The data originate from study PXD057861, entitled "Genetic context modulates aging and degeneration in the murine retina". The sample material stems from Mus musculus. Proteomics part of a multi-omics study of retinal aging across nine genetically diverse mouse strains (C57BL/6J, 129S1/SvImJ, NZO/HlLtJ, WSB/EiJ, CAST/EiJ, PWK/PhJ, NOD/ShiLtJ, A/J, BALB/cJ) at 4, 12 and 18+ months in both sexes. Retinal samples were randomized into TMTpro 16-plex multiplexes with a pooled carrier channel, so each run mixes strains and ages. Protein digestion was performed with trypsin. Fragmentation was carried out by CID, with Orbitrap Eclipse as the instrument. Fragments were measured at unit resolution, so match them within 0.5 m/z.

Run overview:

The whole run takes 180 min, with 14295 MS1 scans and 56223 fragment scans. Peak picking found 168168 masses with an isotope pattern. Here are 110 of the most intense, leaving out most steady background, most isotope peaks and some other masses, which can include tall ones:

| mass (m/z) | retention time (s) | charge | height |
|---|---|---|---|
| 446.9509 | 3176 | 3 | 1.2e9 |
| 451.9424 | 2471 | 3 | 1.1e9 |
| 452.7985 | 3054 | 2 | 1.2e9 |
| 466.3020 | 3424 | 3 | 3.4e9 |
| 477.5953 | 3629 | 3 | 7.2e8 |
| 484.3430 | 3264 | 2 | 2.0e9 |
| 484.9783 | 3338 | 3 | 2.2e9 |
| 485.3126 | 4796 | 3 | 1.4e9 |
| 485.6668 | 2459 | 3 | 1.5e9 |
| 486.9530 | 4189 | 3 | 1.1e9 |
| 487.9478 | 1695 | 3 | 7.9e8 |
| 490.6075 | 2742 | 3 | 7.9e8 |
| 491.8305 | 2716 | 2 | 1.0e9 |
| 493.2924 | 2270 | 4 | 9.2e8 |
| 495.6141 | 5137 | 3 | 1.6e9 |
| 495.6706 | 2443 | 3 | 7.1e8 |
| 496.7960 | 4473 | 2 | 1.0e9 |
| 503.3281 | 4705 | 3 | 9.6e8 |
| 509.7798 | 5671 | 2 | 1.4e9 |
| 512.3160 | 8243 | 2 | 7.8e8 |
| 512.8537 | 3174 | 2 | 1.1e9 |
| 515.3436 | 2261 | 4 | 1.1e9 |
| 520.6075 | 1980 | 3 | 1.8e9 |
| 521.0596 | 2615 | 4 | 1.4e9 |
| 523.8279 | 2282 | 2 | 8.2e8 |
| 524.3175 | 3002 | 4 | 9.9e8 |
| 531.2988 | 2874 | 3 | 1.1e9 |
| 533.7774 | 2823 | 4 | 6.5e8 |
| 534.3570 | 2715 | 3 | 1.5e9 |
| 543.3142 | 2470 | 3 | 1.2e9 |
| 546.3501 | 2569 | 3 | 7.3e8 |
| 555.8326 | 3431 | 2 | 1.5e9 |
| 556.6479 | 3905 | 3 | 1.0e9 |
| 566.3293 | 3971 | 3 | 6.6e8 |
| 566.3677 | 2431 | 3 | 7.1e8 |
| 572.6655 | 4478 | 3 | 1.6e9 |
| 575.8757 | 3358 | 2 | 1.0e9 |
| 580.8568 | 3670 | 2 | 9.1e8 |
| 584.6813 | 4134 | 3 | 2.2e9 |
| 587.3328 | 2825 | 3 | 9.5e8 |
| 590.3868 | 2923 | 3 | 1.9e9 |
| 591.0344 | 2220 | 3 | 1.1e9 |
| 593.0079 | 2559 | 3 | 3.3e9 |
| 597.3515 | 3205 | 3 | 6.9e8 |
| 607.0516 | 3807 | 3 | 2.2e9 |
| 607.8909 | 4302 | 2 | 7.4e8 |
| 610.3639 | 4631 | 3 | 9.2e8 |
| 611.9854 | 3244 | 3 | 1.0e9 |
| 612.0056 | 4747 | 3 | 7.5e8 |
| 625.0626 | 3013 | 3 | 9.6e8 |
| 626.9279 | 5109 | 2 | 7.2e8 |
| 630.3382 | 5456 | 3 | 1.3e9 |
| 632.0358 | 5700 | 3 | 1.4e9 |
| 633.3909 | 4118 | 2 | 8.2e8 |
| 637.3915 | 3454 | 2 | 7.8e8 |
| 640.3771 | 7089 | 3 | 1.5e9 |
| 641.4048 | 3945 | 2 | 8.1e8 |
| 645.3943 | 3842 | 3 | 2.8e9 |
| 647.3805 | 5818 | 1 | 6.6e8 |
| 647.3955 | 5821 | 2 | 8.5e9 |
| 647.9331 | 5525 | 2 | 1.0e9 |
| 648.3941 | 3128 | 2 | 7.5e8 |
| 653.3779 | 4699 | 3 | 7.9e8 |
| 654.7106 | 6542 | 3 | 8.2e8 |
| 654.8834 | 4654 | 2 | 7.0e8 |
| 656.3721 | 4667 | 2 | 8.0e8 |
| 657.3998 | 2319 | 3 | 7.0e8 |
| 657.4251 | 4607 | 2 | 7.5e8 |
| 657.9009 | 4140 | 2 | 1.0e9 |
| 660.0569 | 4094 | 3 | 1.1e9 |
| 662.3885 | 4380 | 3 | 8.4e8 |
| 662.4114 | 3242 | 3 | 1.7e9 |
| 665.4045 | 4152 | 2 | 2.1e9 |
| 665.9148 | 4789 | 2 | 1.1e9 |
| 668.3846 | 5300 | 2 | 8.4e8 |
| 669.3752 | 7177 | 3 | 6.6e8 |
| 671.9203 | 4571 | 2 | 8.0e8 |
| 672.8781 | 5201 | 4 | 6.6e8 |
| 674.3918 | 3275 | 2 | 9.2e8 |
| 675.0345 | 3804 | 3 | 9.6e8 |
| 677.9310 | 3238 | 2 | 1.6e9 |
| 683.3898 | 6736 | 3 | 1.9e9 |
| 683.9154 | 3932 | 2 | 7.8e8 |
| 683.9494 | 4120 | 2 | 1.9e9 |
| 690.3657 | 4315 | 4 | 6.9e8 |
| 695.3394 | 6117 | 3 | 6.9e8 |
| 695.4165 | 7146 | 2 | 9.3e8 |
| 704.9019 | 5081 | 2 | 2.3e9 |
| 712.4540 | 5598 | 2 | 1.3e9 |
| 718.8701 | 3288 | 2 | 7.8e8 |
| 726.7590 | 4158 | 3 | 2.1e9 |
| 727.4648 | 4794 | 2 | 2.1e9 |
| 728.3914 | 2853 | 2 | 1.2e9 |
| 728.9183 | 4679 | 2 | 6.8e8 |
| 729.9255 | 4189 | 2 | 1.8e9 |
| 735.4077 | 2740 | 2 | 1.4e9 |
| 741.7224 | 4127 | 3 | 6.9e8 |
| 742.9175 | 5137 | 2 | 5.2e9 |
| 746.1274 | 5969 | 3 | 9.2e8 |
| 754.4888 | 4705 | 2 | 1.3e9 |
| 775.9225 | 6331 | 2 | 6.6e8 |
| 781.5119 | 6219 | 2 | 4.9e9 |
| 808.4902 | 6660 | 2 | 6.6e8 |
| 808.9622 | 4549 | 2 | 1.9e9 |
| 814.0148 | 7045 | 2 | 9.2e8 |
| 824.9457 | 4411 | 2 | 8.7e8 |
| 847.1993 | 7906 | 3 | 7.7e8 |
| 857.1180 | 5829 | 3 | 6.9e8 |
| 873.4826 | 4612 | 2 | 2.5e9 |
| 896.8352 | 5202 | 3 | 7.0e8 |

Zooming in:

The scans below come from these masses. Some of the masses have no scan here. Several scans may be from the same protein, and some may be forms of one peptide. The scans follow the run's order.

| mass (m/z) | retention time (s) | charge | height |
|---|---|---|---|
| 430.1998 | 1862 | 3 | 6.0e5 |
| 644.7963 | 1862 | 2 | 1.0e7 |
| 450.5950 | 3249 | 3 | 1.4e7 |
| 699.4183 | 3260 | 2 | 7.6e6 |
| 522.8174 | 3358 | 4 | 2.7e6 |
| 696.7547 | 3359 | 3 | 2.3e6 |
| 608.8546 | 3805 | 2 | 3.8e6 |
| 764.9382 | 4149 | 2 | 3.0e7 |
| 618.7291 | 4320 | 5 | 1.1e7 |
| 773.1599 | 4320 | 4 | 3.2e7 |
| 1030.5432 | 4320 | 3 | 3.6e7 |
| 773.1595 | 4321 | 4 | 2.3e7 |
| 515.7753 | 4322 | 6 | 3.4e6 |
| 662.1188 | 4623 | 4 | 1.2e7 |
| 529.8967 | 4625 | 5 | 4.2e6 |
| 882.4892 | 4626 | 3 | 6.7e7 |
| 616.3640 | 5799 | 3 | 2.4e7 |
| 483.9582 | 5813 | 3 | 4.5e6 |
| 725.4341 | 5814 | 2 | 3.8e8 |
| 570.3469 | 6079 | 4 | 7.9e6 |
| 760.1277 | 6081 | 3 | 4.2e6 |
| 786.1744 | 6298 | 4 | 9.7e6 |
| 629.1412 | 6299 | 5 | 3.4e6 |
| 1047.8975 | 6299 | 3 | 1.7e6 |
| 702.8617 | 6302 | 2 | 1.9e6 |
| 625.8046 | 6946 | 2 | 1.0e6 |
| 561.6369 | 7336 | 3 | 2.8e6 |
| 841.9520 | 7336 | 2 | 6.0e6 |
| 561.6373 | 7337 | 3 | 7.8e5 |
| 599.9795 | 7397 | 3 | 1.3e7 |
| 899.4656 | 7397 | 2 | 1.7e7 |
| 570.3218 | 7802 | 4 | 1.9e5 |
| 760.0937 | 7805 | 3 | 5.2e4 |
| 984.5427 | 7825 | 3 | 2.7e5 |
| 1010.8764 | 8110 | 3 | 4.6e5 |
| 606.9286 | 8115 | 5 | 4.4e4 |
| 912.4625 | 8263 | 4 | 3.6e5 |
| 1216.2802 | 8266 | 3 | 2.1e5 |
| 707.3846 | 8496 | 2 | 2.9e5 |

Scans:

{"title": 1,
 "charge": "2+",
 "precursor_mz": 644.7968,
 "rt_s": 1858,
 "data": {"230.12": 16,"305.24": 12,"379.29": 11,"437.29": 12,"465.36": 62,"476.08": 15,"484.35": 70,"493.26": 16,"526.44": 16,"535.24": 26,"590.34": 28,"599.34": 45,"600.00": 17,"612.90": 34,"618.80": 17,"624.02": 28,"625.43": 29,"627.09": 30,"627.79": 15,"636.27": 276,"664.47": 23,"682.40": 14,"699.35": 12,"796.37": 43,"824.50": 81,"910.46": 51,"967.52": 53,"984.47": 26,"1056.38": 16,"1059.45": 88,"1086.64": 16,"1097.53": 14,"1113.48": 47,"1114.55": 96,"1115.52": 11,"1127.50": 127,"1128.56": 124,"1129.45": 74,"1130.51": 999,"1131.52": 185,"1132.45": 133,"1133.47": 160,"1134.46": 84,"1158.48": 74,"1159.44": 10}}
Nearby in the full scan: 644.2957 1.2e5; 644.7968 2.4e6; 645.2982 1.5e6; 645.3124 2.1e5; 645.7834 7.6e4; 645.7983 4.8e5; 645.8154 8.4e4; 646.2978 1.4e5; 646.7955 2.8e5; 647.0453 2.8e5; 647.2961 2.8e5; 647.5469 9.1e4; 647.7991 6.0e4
Top hit: [+304.2071]-C[+57.0215]C[+57.0215]GNNGFR
Confidence: 0.99
Runners-up: none close
Matched peaks: y_3 = 379.29 | y_7 = 824.50 | b_1 = 465.36 | b_2 = 625.43 | b_3 = 682.40 | b_4 = 796.37 | b_5 = 910.46 | b_6 = 967.52 | b_7 = 1114.55 | y_5-NH3 = 590.34 | b_7 13C = 1115.52

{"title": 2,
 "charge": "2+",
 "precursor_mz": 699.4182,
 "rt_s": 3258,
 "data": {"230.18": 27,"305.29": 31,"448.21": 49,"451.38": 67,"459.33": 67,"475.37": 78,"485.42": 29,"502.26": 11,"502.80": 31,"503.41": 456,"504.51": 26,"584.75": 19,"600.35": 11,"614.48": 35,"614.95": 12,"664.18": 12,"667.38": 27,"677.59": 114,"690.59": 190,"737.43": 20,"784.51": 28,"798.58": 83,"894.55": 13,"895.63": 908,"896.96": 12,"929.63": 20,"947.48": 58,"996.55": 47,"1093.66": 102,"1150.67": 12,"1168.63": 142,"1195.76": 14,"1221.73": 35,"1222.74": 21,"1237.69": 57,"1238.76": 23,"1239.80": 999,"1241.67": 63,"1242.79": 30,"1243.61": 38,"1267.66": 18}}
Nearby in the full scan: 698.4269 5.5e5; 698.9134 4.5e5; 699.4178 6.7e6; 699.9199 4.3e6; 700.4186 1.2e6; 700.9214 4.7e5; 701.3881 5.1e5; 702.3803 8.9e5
Top hit: [+304.2071]-PTPPSYK[+304.2071]
Confidence: 0.98
Runners-up: none close
Matched peaks: y_1 = 451.38 | y_2 = 614.48 | y_4 = 798.58 | y_5 = 895.63 | y_6 = 996.55 | b_2 = 503.41 | b_5 = 784.51 | b_6 = 947.48 | b_2-H2O = 485.42 | b_6-H2O = 929.63 | a_2 = 475.37 | prec-H2O 2+ = 690.59 | b_2 13C = 504.51

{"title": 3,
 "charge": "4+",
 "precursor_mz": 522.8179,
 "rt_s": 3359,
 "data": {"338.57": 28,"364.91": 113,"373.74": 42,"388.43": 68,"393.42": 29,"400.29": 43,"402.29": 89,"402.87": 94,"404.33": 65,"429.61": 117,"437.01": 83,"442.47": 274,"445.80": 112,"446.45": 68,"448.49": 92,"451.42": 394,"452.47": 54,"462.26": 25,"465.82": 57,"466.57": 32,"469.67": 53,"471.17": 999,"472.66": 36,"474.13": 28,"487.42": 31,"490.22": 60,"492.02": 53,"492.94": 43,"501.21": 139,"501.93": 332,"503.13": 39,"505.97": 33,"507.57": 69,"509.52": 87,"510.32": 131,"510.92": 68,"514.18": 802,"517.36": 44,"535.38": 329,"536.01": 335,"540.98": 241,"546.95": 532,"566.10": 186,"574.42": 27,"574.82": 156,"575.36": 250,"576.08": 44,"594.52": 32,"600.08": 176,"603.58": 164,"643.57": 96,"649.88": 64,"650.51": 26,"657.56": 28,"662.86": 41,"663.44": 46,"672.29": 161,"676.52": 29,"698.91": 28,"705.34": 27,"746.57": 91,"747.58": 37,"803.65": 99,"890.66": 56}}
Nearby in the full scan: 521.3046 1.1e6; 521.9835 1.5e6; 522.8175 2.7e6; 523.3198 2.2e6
Top hit: [+304.2071]-VLGTAGSEEGK[+304.2071]K[+304.2071]
Confidence: 0.99
Runners-up: none close
Matched peaks: y_1 = 451.42 | y_3 2+ = 471.17 | y_4 2+ = 535.38 | y_5 2+ = 600.08 | y_6 2+ = 643.57 | y_6 3+ = 429.61 | y_7 2+ = 672.29 | y_7 3+ = 448.49 | b_1 = 404.33 | b_2 = 517.36 | b_3 = 574.42 | b_5 = 746.57 | b_6 = 803.65 | b_6 2+ = 402.29 | b_7 = 890.66 | b_7 2+ = 445.80 | b_8 2+ = 510.32 | b_9 2+ = 574.82 | b_10 2+ = 603.58 | b_4-H2O = 657.56 | b_7-H2O 2+ = 437.01 | b_9-H2O 2+ = 566.10 | y_2 2+ or y_7-H2O 3+ = 442.47 | y_1 13C = 452.47 | b_5 13C = 747.58

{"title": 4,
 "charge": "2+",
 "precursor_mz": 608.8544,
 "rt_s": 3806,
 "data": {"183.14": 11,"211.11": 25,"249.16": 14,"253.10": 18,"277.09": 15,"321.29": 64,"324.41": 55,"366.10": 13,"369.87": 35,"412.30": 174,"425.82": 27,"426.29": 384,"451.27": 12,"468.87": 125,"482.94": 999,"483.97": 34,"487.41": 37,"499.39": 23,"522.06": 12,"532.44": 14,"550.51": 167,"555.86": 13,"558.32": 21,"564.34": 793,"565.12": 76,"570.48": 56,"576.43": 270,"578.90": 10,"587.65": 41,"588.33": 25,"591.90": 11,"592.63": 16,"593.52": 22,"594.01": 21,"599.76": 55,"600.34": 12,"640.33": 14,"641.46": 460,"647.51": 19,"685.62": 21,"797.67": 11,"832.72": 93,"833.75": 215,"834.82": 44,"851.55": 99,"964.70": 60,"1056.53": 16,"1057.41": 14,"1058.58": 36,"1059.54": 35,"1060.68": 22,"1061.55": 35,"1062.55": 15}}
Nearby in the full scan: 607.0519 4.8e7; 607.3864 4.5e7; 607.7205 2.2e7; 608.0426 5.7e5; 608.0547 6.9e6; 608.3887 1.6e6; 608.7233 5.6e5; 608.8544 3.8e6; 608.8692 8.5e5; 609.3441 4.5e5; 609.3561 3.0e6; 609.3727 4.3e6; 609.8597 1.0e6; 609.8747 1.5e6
Top hit: [+304.2071]-GHAAPILYA
Confidence: 0.99
Runners-up: none close
Matched peaks: y_5 = 576.43 | b_2 = 499.39 | b_3 = 570.48 | b_4 = 641.46 | b_4 2+ = 321.29 | b_5 2+ = 369.87 | b_6 = 851.55 | b_6 2+ = 426.29 | b_7 = 964.70 | b_7 2+ = 482.94 | b_8 2+ = 564.34 | y_5-H2O = 558.32

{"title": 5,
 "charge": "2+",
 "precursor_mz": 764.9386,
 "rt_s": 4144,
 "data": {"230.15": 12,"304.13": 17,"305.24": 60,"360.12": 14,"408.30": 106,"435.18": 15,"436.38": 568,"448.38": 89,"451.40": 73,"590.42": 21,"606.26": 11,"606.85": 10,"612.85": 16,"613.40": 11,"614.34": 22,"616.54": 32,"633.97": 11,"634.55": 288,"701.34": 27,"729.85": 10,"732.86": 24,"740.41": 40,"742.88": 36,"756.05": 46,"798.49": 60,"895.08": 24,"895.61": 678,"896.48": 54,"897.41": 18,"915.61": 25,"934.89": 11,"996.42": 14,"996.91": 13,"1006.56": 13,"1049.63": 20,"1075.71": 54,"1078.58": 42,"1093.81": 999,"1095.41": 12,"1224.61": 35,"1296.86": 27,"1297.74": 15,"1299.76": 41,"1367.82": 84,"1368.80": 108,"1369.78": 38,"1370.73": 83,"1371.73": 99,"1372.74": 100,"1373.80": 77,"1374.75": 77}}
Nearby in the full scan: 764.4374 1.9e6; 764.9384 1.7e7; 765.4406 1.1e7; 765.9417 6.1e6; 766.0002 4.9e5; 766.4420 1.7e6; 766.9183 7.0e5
Compared with scan 2, this peptide measures about 131.04 Da heavier. The peaks in common include scan 2's y_1, y_2, y_4 and y_5. Moved by the same mass: scan 2's b_2 to 634.55 (b_3 here), b_5 to 915.61 (b_6 here), b_6 to 1078.58 (b_7 here).
Top hit: [+304.2071]-MPTPPSYK[+304.2071]
Confidence: 0.99
Runners-up: none close
Matched peaks: y_1 = 451.40 | y_2 = 614.34 | y_4 = 798.49 | y_5 = 895.61 | y_5 2+ = 448.38 | y_7 = 1093.81 | b_1 = 436.38 | b_3 = 634.55 | b_6 = 915.61 | b_7 = 1078.58 | y_7-H2O = 1075.71 | b_3-H2O = 616.54 | a_1 = 408.30 | prec-H2O 2+ = 756.05 | y_5 13C = 896.48

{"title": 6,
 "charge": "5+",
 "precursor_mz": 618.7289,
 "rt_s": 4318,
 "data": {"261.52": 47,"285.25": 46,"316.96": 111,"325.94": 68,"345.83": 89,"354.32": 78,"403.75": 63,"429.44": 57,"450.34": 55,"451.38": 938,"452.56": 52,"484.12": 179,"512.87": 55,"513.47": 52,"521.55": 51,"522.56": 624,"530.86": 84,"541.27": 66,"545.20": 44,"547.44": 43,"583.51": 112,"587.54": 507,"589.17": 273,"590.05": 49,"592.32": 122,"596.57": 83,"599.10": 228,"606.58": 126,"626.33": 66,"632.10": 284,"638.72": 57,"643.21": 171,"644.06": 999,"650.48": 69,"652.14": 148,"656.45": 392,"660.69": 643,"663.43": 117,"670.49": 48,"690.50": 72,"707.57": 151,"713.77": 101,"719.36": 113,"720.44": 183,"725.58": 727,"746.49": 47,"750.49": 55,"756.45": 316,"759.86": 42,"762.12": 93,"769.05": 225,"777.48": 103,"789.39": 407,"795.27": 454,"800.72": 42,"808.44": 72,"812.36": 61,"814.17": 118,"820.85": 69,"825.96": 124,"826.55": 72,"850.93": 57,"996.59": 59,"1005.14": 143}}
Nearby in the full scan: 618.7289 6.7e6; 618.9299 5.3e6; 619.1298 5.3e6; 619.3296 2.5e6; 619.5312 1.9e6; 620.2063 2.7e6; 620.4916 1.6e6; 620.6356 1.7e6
Top hit: [+304.2071]-TSRPENAIIYSNNEDFQVGQAK[+304.2071]
Confidence: 0.99
Runners-up: none close
Matched peaks: y_1 = 451.38 | y_2 = 522.56 | y_3 = 650.48 | y_4 = 707.57 | y_4 2+ = 354.32 | y_8 2+ = 599.10 | y_9 2+ = 663.43 | y_10 2+ = 720.44 | y_11 2+ = 777.48 | b_4 = 746.49 | b_7 2+ = 530.86 | b_8 2+ = 587.54 | b_9 2+ = 644.06 | b_10 2+ = 725.58 | b_12 2+ = 825.96 | b_15 2+ = 1005.14 | y_4-NH3 = 690.50 | y_1 13C = 452.56

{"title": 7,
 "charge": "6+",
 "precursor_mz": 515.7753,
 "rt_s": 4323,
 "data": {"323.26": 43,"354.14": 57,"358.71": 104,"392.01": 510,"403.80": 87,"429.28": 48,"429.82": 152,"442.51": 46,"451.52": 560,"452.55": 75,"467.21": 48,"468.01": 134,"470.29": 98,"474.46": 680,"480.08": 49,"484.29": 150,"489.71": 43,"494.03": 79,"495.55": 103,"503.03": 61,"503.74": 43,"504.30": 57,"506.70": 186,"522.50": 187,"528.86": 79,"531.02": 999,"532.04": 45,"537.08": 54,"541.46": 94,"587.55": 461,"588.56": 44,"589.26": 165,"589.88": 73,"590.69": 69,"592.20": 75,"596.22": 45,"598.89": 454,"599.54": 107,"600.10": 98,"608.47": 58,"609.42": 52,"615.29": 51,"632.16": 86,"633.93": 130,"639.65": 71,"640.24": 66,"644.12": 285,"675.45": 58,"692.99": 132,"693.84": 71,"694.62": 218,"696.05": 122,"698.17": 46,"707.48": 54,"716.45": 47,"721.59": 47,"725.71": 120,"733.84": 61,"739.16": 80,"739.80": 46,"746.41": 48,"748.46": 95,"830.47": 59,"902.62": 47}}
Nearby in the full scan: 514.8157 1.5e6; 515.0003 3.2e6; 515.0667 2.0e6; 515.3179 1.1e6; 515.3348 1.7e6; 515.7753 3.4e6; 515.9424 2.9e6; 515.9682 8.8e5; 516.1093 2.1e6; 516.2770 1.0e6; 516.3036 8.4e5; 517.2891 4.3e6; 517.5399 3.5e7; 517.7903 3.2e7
Same neutral mass as scan 6, at another charge and at about the same time. Shared peaks include that scan's b_7 2+, b_8 2+, b_9 2+, b_10 2+, y_1, y_2, y_4 and y_8 2+.
Top hit: [+304.2071]-TSRPENAIIYSNNEDFQVGQAK[+304.2071]
Confidence: 0.99
Runners-up: none close
Matched peaks: y_1 = 451.52 | y_2 = 522.50 | y_4 = 707.48 | y_5 2+ = 403.80 | y_6 2+ = 468.01 | y_7 2+ = 541.46 | y_8 2+ = 598.89 | y_13 2+ = 902.62 | b_4 = 746.41 | b_6 2+ = 495.55 | b_7 2+ = 531.02 | b_8 2+ = 587.55 | b_9 2+ = 644.12 | b_10 2+ = 725.71 | y_1 13C = 452.55

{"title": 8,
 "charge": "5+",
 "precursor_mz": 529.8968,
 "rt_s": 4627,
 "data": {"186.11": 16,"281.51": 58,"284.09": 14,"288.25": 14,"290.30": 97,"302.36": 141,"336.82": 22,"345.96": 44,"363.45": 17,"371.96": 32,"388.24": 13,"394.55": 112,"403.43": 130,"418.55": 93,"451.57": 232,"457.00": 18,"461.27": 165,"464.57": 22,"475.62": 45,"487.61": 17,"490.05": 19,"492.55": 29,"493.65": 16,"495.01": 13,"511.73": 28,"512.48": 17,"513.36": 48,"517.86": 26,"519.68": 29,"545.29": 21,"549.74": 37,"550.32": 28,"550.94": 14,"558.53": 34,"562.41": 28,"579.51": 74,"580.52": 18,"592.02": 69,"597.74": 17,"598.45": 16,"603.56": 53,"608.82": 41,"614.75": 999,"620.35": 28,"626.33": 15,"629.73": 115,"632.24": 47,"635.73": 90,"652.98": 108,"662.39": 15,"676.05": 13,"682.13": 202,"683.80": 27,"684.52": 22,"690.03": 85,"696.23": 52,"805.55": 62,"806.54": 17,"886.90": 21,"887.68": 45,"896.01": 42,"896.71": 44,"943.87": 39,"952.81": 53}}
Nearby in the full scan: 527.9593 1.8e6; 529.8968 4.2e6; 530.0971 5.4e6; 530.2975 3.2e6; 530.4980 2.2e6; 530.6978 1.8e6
Top hit: [+304.2071]-LGQSDPAPLQHQVDIYQK[+304.2071]
Confidence: 0.99
Runners-up: none close
Matched peaks: y_1 = 451.57 | y_2 = 579.51 | y_2 2+ = 290.30 | y_3 2+ = 371.96 | y_13 3+ = 614.75 | y_14 3+ = 652.98 | y_15 3+ = 682.13 | b_1 = 418.55 | b_2 = 475.62 | b_3 = 603.56 | b_3 2+ = 302.36 | b_5 = 805.55 | b_5 2+ = 403.43 | y_2 13C = 580.52 | b_5 13C = 806.54

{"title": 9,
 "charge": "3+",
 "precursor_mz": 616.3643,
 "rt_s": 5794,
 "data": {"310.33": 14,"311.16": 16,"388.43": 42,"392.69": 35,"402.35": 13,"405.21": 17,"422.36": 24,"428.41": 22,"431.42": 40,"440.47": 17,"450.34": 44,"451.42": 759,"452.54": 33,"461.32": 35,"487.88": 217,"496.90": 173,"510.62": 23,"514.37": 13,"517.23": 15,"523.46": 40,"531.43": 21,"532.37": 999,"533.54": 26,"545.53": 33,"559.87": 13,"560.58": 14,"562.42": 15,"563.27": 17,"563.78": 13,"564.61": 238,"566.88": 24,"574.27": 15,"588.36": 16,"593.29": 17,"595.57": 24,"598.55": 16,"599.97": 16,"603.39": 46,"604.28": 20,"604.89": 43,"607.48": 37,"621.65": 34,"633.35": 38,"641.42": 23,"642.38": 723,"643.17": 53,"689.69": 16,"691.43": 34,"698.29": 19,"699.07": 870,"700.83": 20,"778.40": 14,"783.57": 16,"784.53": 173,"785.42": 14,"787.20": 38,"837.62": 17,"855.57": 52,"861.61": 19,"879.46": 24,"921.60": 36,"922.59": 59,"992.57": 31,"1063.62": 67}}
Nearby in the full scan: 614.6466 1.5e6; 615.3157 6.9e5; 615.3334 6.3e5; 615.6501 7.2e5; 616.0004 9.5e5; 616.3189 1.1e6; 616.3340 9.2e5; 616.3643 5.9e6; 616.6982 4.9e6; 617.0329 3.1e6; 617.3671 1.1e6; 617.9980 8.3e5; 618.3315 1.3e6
Top hit: [+304.2071]-GSLESTLAYGLK[+304.2071]
Confidence: 0.99
Runners-up: none close
Matched peaks: y_1 = 451.42 | y_2 = 564.61 | y_4 = 784.53 | y_5 = 855.57 | y_5 2+ = 428.41 | b_4 = 691.43 | b_6 = 879.46 | b_7 = 992.57 | b_7 2+ = 496.90 | b_8 = 1063.62 | b_8 2+ = 532.37 | b_10 2+ = 642.38 | b_11 2+ = 699.07 | b_7-H2O 2+ = 487.88 | b_9-H2O 2+ = 604.89 | b_10-H2O 2+ = 633.35 | y_1 13C = 452.54 | y_4 13C = 785.42

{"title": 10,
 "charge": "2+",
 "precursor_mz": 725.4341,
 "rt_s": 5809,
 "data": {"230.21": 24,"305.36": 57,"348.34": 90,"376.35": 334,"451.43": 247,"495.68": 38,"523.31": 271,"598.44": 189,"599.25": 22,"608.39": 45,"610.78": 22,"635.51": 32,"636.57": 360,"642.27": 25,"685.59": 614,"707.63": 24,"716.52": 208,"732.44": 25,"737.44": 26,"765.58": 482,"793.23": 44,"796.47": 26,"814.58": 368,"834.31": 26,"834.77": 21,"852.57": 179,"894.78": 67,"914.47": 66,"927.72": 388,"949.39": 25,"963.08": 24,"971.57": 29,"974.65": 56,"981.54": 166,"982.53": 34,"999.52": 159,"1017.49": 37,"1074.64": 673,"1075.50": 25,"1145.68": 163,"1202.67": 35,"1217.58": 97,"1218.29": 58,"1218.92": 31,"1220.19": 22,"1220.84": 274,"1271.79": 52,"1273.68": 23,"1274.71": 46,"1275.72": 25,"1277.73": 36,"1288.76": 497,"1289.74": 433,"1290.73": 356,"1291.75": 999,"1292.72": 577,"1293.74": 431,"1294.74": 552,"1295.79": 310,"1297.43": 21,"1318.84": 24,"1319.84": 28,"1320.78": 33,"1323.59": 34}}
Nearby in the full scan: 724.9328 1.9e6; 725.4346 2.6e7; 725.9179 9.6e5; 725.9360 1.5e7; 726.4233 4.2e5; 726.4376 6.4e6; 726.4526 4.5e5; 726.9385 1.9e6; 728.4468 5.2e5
Top hit: [+304.2071]-AFLESFK[+304.2071]
Confidence: 0.99
Runners-up: none close
Matched peaks: y_1 = 451.43 | y_2 = 598.44 | y_3 = 685.59 | y_4 = 814.58 | y_5 = 927.72 | y_6 = 1074.64 | b_1 = 376.35 | b_2 = 523.31 | b_3 = 636.57 | b_4 = 765.58 | b_5 = 852.57 | b_6 = 999.52 | y_4-H2O = 796.47 | b_6-H2O = 981.54 | a_1 = 348.34 | a_3 = 608.39 | a_6 = 971.57 | prec-H2O 2+ = 716.52 | y_2 13C = 599.25 | b_6-H2O 13C = 982.53 | y_6 13C = 1075.50

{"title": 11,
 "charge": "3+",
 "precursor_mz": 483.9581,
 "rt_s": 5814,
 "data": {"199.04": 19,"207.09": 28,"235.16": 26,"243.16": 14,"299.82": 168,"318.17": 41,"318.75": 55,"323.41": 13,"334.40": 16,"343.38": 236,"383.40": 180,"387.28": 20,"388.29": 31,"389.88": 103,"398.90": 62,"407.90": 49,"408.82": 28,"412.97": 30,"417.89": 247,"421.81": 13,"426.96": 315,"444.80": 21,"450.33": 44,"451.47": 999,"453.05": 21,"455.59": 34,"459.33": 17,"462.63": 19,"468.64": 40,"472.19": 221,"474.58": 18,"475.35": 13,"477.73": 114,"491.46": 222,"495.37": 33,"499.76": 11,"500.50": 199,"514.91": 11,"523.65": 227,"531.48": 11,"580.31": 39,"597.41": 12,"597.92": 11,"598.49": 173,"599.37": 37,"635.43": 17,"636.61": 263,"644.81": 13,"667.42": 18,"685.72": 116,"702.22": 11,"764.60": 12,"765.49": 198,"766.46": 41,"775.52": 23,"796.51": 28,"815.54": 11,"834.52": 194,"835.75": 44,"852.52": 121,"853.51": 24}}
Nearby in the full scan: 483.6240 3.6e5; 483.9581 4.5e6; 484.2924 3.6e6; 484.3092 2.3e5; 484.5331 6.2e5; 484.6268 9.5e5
Same neutral mass as scan 10, at another charge and at about the same time. Shared peaks include scan 10's b_2, b_3, b_4, b_5, y_1, y_2 and y_3.
Top hit: [+304.2071]-AFLESFK[+304.2071]
Confidence: 0.99
Runners-up: none close
Matched peaks: y_1 = 451.47 | y_2 = 598.49 | y_2 2+ = 299.82 | y_3 = 685.72 | y_3 2+ = 343.38 | y_4 2+ = 407.90 | b_2 = 523.65 | b_3 = 636.61 | b_4 = 765.49 | b_4 2+ = 383.40 | b_5 = 852.52 | b_5 2+ = 426.96 | b_6 2+ = 500.50 | b_5-H2O = 834.52 | b_5-H2O 2+ = 417.89 | b_6-H2O 2+ = 491.46 | a_2 = 495.37 | y_2 13C = 599.37 | b_4 13C = 766.46 | b_5 13C = 853.51

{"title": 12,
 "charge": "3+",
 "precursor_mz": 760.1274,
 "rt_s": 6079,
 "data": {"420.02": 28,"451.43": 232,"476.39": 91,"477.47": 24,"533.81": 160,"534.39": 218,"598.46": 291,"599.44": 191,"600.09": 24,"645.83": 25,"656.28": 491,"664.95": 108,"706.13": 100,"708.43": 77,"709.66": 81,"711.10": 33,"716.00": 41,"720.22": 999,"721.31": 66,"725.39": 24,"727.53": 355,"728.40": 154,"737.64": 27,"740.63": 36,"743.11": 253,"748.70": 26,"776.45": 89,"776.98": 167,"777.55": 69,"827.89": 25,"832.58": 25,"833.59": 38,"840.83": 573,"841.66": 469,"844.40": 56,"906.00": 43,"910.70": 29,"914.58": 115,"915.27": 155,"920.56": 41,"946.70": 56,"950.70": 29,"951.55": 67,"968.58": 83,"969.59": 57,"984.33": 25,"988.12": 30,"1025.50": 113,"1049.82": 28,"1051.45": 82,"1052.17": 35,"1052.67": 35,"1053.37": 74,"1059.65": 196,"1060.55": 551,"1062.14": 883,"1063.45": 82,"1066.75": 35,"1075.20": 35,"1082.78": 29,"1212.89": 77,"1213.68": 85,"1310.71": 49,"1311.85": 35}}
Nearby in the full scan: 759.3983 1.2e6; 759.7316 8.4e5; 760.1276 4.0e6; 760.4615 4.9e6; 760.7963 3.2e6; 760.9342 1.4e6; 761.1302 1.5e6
Top hit: [+304.2071]-K[+304.2071]TIDMLQIEFK[+304.2071]
Confidence: 0.99
Runners-up: none close
Matched peaks: y_1 = 451.43 | y_2 = 598.46 | y_3 = 727.53 | y_5 = 968.58 | y_7 = 1212.89 | b_1 = 737.64 | b_2 2+ = 420.02 | b_4 = 1066.75 | b_4 2+ = 533.81 | b_6 2+ = 656.28 | b_7 2+ = 720.22 | b_8 2+ = 776.45 | b_10 2+ = 914.58 | b_4-NH3 = 1049.82 | a_1 = 709.66 | b_9 2+ or y_4 = 840.83 | y_3 13C = 728.40 | y_5 13C = 969.59

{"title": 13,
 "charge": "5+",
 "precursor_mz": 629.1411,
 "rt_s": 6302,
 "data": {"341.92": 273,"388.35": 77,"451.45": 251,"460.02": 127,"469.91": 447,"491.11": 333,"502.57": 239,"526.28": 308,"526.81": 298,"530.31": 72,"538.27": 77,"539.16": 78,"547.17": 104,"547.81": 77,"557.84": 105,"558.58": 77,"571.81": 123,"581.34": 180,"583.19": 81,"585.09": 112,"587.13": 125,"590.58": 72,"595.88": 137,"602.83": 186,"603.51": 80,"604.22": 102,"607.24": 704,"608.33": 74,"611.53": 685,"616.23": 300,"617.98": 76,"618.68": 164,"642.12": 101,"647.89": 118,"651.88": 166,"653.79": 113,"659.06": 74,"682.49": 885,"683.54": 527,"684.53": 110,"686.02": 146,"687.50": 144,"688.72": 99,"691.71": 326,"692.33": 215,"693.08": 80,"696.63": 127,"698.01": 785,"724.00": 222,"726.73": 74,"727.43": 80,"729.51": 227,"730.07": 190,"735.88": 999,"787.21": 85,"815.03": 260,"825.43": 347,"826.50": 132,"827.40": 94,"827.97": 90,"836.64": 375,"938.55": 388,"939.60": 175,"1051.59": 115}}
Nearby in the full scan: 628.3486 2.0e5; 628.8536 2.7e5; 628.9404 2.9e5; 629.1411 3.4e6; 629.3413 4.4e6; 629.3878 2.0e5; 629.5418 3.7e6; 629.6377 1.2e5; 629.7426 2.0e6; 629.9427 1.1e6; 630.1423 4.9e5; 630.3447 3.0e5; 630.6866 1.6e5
Top hit: [+304.2071]-FEEDIINSMSNSPATSK[+304.2071]PPVTLR
Confidence: 0.99
Runners-up: none close
Matched peaks: y_6 = 682.49 | y_6 2+ = 341.92 | y_10 2+ = 687.50 | y_11 3+ = 491.11 | y_17 3+ = 698.01 | b_2 = 581.34 | b_4 = 825.43 | b_5 = 938.55 | b_6 = 1051.59 | y_11 2+ or y_18 3+ = 735.88 | y_13 2+ or b_12 2+ = 836.64 | b_4 13C = 826.50 | b_5 13C = 939.60

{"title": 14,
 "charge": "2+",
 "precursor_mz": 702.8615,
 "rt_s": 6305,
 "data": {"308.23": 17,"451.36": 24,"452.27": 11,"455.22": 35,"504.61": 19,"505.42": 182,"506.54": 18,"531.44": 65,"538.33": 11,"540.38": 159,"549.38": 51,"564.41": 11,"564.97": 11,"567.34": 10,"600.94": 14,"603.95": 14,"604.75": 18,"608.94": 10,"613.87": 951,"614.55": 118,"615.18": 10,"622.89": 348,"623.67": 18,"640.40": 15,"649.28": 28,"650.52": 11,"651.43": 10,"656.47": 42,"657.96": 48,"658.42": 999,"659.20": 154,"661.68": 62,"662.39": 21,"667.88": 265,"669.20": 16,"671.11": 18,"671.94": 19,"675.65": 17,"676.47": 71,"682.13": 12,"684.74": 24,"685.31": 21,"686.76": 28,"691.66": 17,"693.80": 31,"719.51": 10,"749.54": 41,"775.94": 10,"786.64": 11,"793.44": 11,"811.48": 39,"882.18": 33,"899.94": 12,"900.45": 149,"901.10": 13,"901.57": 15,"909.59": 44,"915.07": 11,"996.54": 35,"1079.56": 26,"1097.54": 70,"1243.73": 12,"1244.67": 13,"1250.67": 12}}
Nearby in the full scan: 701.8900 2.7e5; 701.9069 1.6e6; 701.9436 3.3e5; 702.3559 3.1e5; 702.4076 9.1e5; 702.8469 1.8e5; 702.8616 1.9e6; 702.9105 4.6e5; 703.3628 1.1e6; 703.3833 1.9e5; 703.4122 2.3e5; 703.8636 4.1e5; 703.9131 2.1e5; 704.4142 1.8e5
Top hit: [+304.2071]-TVPFC[+57.0215]STFAA
Confidence: 0.90
Runners-up: none close
Matched peaks: y_6 = 656.47 | y_8 = 900.45 | b_2 = 505.42 | b_4 = 749.54 | b_5 = 909.59 | b_6 = 996.54 | b_7 = 1097.54 | b_7-H2O = 1079.56 | b_2 13C = 506.54

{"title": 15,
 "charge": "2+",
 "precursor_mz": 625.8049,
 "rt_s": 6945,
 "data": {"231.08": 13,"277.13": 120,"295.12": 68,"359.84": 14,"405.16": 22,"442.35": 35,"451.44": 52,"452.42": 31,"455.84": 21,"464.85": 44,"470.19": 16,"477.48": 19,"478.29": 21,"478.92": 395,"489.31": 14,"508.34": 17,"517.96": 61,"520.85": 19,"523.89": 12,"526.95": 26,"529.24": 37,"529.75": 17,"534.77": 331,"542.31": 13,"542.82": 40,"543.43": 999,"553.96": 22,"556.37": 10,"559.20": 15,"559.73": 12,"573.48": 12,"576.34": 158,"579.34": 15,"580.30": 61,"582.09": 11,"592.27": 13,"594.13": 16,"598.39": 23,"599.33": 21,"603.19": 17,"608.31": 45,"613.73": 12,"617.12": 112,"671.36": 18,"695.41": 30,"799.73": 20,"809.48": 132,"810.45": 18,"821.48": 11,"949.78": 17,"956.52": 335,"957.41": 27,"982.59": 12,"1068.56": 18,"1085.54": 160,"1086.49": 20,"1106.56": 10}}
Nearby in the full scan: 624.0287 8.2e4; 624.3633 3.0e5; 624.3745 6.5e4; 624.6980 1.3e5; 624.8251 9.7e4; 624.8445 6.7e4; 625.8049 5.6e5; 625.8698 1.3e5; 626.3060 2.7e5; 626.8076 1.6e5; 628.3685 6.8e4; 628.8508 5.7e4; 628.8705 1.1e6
Top hit: [+304.2071]-FQDNFEF
Confidence: 0.99
Runners-up: none close
Matched peaks: y_2 = 295.12 | y_3 = 442.35 | b_2 = 580.30 | b_3 = 695.41 | b_4 = 809.48 | b_5 = 956.52 | b_6 = 1085.54 | y_2-H2O = 277.13 | prec-H2O 2+ = 617.12 | b_4 13C = 810.45 | b_5 13C = 957.41 | b_6 13C = 1086.49

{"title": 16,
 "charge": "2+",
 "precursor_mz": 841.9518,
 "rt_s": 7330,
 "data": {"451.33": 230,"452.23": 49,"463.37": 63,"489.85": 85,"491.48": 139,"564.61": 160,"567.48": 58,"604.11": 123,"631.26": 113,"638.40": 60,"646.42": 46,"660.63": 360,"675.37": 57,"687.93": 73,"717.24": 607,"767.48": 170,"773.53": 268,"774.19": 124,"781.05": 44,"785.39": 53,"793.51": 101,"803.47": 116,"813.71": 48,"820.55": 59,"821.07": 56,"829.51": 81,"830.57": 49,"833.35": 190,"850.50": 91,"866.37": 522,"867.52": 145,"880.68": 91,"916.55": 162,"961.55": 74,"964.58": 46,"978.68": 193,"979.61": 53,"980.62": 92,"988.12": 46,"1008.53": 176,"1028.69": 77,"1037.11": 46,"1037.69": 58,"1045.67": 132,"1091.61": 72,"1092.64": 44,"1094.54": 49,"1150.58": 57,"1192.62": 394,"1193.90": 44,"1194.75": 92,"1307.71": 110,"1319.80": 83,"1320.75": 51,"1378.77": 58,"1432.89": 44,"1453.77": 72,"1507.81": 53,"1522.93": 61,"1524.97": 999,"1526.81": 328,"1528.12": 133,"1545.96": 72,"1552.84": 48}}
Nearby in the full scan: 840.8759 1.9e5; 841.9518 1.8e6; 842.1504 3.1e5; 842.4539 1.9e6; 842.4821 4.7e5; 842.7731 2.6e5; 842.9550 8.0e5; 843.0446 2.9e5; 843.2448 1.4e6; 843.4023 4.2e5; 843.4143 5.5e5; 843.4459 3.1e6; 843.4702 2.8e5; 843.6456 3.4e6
Top hit: [+304.2071]-WFEIQWISNR
Confidence: 0.99
Runners-up: none close
Matched peaks: y_5 = 675.37 | y_6 = 803.47 | y_7 = 916.55 | y_8 = 1045.67 | y_9 = 1192.62 | b_1 = 491.48 | b_2 = 638.40 | b_3 = 767.48 | b_4 = 880.68 | b_5 = 1008.53 | b_6 = 1194.75 | b_7 = 1307.71 | y_6-H2O = 785.39 | a_1 = 463.37 | a_5 = 980.62

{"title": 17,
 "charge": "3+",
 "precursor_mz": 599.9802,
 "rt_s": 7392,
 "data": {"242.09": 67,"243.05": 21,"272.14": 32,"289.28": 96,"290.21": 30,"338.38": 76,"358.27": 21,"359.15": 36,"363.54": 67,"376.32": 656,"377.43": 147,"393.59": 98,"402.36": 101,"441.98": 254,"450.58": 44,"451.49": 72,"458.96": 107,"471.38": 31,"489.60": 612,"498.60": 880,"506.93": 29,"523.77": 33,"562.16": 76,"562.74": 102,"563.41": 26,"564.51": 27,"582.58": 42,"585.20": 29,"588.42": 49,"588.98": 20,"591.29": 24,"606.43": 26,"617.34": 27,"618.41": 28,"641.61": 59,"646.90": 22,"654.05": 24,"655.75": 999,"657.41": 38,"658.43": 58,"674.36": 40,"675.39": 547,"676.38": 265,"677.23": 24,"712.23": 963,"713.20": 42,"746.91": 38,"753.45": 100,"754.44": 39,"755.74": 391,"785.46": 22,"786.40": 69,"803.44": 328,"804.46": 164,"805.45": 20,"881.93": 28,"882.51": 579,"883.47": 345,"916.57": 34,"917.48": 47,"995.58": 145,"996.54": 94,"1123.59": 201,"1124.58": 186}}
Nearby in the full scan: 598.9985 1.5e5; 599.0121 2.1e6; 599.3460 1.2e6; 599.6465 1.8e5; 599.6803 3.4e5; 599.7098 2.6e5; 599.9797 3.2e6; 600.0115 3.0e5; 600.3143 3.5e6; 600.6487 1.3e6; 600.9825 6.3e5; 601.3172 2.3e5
Relative to scan 16, this peptide measures about 115.03 Da heavier. Recurring here: scan 16's y_5, y_6 and y_7. Shifted by that mass: scan 16's b_1 to 606.43 (b_2 here), b_2 to 753.45 (b_3 here), b_3 to 882.51 (b_4 here), b_4 to 995.58 (b_5 here), b_5 to 1123.59 (b_6 here).
Top hit: [+304.2071]-DWFEIQWISNR
Confidence: 0.99
Runners-up: none close
Matched peaks: y_2 = 289.28 | y_3 = 376.32 | y_5 = 675.39 | y_5 2+ = 338.38 | y_6 = 803.44 | y_6 2+ = 402.36 | y_7 = 916.57 | y_7 2+ = 458.96 | b_2 = 606.43 | b_3 = 753.45 | b_4 = 882.51 | b_4 2+ = 441.98 | b_5 = 995.58 | b_5 2+ = 498.60 | b_6 = 1123.59 | b_6 2+ = 562.74 | b_7 2+ = 655.75 | b_8 2+ = 712.23 | b_9 2+ = 755.74 | y_3-H2O = 358.27 | y_4-H2O = 471.38 | y_5-H2O = 657.41 | y_5-NH3 = 658.43 | y_6-H2O = 785.46 | y_6-NH3 = 786.40 | b_5-H2O 2+ = 489.60 | y_3 13C = 377.43 | y_5 13C = 676.38 | b_3 13C = 754.44 | y_6 13C = 804.46 | b_4 13C = 883.47 | b_5 13C = 996.54

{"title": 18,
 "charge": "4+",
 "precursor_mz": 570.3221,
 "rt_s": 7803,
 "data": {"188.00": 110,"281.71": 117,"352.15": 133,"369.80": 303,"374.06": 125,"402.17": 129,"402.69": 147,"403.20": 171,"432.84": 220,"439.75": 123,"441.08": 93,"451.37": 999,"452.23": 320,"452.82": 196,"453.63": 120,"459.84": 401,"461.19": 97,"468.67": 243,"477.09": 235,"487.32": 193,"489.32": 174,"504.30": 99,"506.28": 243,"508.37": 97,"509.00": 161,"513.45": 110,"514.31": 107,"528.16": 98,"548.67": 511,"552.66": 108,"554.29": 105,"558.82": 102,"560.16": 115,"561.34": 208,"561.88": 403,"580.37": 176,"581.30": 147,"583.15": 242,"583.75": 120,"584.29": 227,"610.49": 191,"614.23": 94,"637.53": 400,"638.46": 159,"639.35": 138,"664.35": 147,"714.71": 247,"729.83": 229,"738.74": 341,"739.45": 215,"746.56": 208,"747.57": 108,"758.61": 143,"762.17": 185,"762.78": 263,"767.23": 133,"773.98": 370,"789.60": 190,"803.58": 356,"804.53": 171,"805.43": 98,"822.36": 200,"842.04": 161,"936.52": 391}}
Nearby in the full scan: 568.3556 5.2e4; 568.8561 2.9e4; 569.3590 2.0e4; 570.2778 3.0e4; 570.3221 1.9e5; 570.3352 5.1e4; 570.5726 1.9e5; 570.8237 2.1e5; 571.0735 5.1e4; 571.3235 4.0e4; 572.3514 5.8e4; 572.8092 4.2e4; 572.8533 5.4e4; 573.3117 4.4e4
Top hit: [+304.2071]-FMYGPLDVVTLTGEK[+304.2071]
Confidence: 0.99
Runners-up: none close
Matched peaks: y_1 = 451.37 | y_2 = 580.37 | y_3 = 637.53 | y_4 2+ = 369.80 | y_12 2+ = 767.23 | b_3 = 746.56 | b_4 = 803.58 | b_10 2+ = 714.71 | y_11 2+ or y_4 = 738.74 | y_1 13C = 452.23 | y_3 13C = 638.46 | b_3 13C = 747.57 | b_4 13C = 804.53

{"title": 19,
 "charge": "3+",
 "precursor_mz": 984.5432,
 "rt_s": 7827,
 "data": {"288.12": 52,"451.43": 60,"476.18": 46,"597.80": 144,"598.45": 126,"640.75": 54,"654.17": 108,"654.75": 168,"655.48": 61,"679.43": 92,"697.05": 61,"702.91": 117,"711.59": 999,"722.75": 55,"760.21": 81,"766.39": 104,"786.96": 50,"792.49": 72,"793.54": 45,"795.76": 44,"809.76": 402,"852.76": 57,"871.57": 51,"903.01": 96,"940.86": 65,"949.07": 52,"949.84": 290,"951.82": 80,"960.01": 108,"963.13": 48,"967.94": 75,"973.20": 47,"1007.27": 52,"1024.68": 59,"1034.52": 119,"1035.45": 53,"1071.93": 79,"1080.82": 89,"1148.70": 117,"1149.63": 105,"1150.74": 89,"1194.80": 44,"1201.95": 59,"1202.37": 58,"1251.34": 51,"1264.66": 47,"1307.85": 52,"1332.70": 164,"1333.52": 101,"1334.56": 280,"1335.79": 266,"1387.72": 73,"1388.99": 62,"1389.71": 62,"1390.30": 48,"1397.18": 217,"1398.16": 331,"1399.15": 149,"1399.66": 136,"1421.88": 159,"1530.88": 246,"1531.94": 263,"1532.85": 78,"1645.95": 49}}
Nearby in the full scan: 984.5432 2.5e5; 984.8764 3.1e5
Top hit: [+304.2071]-K[+304.2071]VDNELNPVWNEILEFDLR
Confidence: 0.99
Runners-up: none close
Matched peaks: y_2 = 288.12 | y_5 = 679.43 | y_6 = 792.49 | y_8 = 1034.52 | y_9 = 1148.70 | y_10 = 1334.56 | y_12 = 1530.88 | y_12 2+ = 766.39 | b_3 = 951.82 | b_5 = 1194.80 | b_5 2+ = 597.80 | b_6 = 1307.85 | b_6 2+ = 654.75 | b_7 = 1421.88 | b_7 2+ = 711.59 | b_8 2+ = 760.21 | b_9 2+ = 809.76 | b_10 2+ = 903.01 | b_11 2+ = 960.01 | b_13 2+ = 1080.82 | b_15 2+ = 1201.95 | b_17 2+ = 1332.70 | y_6 13C = 793.54 | y_8 13C = 1035.45 | y_9 13C = 1149.63 | y_12 13C = 1531.94

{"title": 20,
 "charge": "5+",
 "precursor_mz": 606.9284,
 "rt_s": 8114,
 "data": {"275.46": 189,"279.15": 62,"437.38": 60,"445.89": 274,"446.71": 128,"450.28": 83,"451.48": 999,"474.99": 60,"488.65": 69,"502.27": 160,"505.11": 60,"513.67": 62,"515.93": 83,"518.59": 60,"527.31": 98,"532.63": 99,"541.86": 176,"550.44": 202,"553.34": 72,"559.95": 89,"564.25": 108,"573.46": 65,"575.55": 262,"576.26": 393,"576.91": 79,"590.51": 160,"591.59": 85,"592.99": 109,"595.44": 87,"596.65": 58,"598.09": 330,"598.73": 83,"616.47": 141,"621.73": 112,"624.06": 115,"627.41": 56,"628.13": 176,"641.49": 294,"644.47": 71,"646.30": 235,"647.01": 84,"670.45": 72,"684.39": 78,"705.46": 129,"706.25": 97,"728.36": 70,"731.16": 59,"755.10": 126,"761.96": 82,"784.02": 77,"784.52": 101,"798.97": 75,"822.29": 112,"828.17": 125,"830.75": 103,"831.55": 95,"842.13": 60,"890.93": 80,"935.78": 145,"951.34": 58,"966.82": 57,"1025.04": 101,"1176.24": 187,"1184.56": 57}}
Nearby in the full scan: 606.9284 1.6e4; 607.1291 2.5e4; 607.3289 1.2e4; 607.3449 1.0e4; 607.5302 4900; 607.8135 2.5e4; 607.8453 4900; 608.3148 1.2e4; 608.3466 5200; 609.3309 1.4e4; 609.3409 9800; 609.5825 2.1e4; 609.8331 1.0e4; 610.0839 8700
Top hit: [+304.2071]-AEISNAIDQYVTGTIGEGEDLVK[+304.2071]
Confidence: 0.90
Runners-up: none close
Matched peaks: y_1 = 451.48 | y_2 = 550.44 | y_8 2+ = 576.26 | y_12 2+ = 761.96 | b_4 = 705.46 | b_11 2+ = 755.10 | b_20 2+ = 1184.56 | b_17-H2O 2+ = 1025.04 | a_3 = 590.51

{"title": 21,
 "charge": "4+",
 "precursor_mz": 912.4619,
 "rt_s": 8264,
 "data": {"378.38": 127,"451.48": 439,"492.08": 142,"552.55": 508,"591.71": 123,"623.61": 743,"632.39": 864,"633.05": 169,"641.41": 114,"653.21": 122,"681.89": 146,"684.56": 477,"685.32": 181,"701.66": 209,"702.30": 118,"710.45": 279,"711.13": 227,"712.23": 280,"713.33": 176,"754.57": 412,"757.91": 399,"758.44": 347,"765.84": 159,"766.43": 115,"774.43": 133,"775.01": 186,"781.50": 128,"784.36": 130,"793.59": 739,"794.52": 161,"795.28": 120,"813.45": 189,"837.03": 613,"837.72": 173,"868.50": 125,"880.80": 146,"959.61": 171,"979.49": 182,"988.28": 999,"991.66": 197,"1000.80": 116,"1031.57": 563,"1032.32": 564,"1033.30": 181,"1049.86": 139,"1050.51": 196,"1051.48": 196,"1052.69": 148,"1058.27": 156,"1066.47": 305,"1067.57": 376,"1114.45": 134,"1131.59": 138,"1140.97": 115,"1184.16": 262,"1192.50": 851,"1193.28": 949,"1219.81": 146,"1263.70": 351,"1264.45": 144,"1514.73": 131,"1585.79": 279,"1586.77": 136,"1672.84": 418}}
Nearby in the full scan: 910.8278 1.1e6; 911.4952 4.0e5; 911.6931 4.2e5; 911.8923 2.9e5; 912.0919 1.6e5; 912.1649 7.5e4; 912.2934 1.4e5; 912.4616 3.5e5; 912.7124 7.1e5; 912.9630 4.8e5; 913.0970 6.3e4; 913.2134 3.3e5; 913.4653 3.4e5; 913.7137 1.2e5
Top hit: [+304.2071]-WNSNDFIDAFASPTEVEGVPDPTVMATK[+304.2071]
Confidence: 0.90
Runners-up: none close
Matched peaks: y_1 = 451.48 | y_2 = 552.55 | y_3 = 623.61 | y_4 = 754.57 | y_9 = 1263.70 | y_9 2+ = 632.39 | y_11 2+ = 710.45 | y_12 2+ = 775.01 | y_16 2+ = 988.28 | y_17 2+ = 1031.57 | y_19 2+ = 1140.97 | b_9 2+ = 684.56 | b_10 = 1514.73 | b_11 = 1585.79 | b_11 2+ = 793.59 | b_12 = 1672.84 | b_15 2+ = 1000.80 | b_17 2+ = 1114.45 | b_19 2+ = 1192.50 | y_18-H2O 2+ = 1058.27 | b_15-H2O 2+ = 991.66 | b_11 13C = 1586.77

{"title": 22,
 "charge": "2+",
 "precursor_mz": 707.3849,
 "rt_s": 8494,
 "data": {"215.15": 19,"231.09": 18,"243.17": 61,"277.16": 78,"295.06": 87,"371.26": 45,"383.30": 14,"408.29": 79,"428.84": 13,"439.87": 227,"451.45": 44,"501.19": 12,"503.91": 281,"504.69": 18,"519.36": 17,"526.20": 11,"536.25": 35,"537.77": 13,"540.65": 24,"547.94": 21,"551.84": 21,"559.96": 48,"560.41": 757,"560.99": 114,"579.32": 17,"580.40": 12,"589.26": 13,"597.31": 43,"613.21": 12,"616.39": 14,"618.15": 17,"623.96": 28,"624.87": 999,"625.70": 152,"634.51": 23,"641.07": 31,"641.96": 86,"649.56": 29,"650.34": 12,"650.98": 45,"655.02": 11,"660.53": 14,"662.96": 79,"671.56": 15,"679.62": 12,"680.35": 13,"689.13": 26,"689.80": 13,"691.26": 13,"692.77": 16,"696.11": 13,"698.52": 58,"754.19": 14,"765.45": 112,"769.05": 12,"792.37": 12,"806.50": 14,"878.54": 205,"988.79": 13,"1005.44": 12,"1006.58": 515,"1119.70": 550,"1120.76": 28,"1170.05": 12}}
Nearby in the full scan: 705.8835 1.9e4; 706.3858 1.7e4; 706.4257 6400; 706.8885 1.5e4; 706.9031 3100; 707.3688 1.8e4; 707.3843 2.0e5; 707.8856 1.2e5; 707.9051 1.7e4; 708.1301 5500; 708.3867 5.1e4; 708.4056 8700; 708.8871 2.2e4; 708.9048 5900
Top hit: [+304.2071]-TIDMLQIEF
Confidence: 0.99
Runners-up: none close
Matched peaks: y_2 = 295.06 | y_3 = 408.29 | y_4 = 536.25 | b_3 = 634.51 | b_4 = 765.45 | b_5 = 878.54 | b_6 = 1006.58 | b_7 = 1119.70 | y_2-H2O = 277.16 | prec-H2O 2+ = 698.52 | b_7 13C = 1120.76

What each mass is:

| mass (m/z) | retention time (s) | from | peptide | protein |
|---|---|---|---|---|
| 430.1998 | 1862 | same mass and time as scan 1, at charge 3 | [+304.2071]-C[+57.0215]C[+57.0215]GNNGFR | Prph2 |
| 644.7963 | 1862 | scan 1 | [+304.2071]-C[+57.0215]C[+57.0215]GNNGFR | Prph2 |
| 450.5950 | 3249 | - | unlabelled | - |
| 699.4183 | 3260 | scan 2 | [+304.2071]-PTPPSYK[+304.2071] | Tkt |
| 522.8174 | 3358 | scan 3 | [+304.2071]-VLGTAGSEEGK[+304.2071]K[+304.2071] | Cryz |
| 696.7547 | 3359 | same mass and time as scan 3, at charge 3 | [+304.2071]-VLGTAGSEEGK[+304.2071]K[+304.2071] | Cryz |
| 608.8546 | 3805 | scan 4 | [+304.2071]-GHAAPILYA | Tkt (or a close relative) |
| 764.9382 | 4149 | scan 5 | [+304.2071]-MPTPPSYK[+304.2071] | Tkt |
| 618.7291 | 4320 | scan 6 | [+304.2071]-TSRPENAIIYSNNEDFQVGQAK[+304.2071] | Tkt |
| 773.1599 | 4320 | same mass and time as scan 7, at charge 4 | [+304.2071]-TSRPENAIIYSNNEDFQVGQAK[+304.2071] | Tkt |
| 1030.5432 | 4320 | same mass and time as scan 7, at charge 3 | [+304.2071]-TSRPENAIIYSNNEDFQVGQAK[+304.2071] | Tkt |
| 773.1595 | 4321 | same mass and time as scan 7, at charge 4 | [+304.2071]-TSRPENAIIYSNNEDFQVGQAK[+304.2071] | Tkt |
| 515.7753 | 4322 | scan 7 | [+304.2071]-TSRPENAIIYSNNEDFQVGQAK[+304.2071] | Tkt |
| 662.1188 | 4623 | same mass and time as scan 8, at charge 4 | [+304.2071]-LGQSDPAPLQHQVDIYQK[+304.2071] | Tkt |
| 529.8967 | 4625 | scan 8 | [+304.2071]-LGQSDPAPLQHQVDIYQK[+304.2071] | Tkt |
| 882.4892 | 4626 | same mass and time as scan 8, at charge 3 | [+304.2071]-LGQSDPAPLQHQVDIYQK[+304.2071] | Tkt |
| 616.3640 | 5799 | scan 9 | [+304.2071]-GSLESTLAYGLK[+304.2071] | Prph2 |
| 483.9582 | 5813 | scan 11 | [+304.2071]-AFLESFK[+304.2071] | Prph2 |
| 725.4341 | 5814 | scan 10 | [+304.2071]-AFLESFK[+304.2071] | Prph2 |
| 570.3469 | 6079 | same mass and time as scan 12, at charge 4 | [+304.2071]-K[+304.2071]TIDMLQIEFK[+304.2071] | Prph2 |
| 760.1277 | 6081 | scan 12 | [+304.2071]-K[+304.2071]TIDMLQIEFK[+304.2071] | Prph2 |
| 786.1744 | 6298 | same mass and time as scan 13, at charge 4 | [+304.2071]-FEEDIINSMSNSPATSK[+304.2071]PPVTLR | Pcbp3 |
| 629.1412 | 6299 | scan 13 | [+304.2071]-FEEDIINSMSNSPATSK[+304.2071]PPVTLR | Pcbp3 |
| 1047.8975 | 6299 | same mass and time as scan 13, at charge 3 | [+304.2071]-FEEDIINSMSNSPATSK[+304.2071]PPVTLR | Pcbp3 |
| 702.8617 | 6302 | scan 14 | [+304.2071]-TVPFC[+57.0215]STFAA | Tkt |
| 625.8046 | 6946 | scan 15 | [+304.2071]-FQDNFEF | Mapre3 (or a close relative) |
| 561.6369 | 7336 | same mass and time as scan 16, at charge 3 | [+304.2071]-WFEIQWISNR | Prph2 |
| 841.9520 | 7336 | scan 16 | [+304.2071]-WFEIQWISNR | Prph2 |
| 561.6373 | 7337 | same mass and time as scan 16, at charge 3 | [+304.2071]-WFEIQWISNR | Prph2 |
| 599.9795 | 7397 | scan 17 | [+304.2071]-DWFEIQWISNR | Prph2 |
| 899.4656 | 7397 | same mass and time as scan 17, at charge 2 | [+304.2071]-DWFEIQWISNR | Prph2 |
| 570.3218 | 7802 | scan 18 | [+304.2071]-FMYGPLDVVTLTGEK[+304.2071] | Pitpnm1 |
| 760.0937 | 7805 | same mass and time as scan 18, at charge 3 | [+304.2071]-FMYGPLDVVTLTGEK[+304.2071] | Pitpnm1 |
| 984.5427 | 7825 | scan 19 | [+304.2071]-K[+304.2071]VDNELNPVWNEILEFDLR | Myof |
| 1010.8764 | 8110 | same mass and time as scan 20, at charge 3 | [+304.2071]-AEISNAIDQYVTGTIGEGEDLVK[+304.2071] | Atic |
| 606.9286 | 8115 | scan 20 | [+304.2071]-AEISNAIDQYVTGTIGEGEDLVK[+304.2071] | Atic |
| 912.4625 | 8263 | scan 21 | [+304.2071]-WNSNDFIDAFASPTEVEGVPDPTVMATK[+304.2071] | Pitpnm1 |
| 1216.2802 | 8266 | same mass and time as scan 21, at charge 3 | [+304.2071]-WNSNDFIDAFASPTEVEGVPDPTVMATK[+304.2071] | Pitpnm1 |
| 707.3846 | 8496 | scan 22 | [+304.2071]-TIDMLQIEF | Prph2 |

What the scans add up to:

- Scans 1, 9, 10, 11, 12, 16, 17 and 22: 7 peptides of Peripherin-2 (Prph2, P15499). These scans cover residues 124-135, 154-183 and 318-324 of its 346 residues.
- Scans 2, 4, 5, 6, 7, 8 and 14: 6 peptides of Transketolase (Tkt, P40142). These scans cover residues 76-84, 187-204, 303-310, 382-391 and 472-493 of its 623 residues. 1 of the peptides could also come from a close relative.
- Scans 18 and 21: 2 peptides of Membrane-associated phosphatidylinositol transfer protein 1 (Pitpnm1, O35954). These scans cover residues 371-398 and 938-952 of its 1243 residues.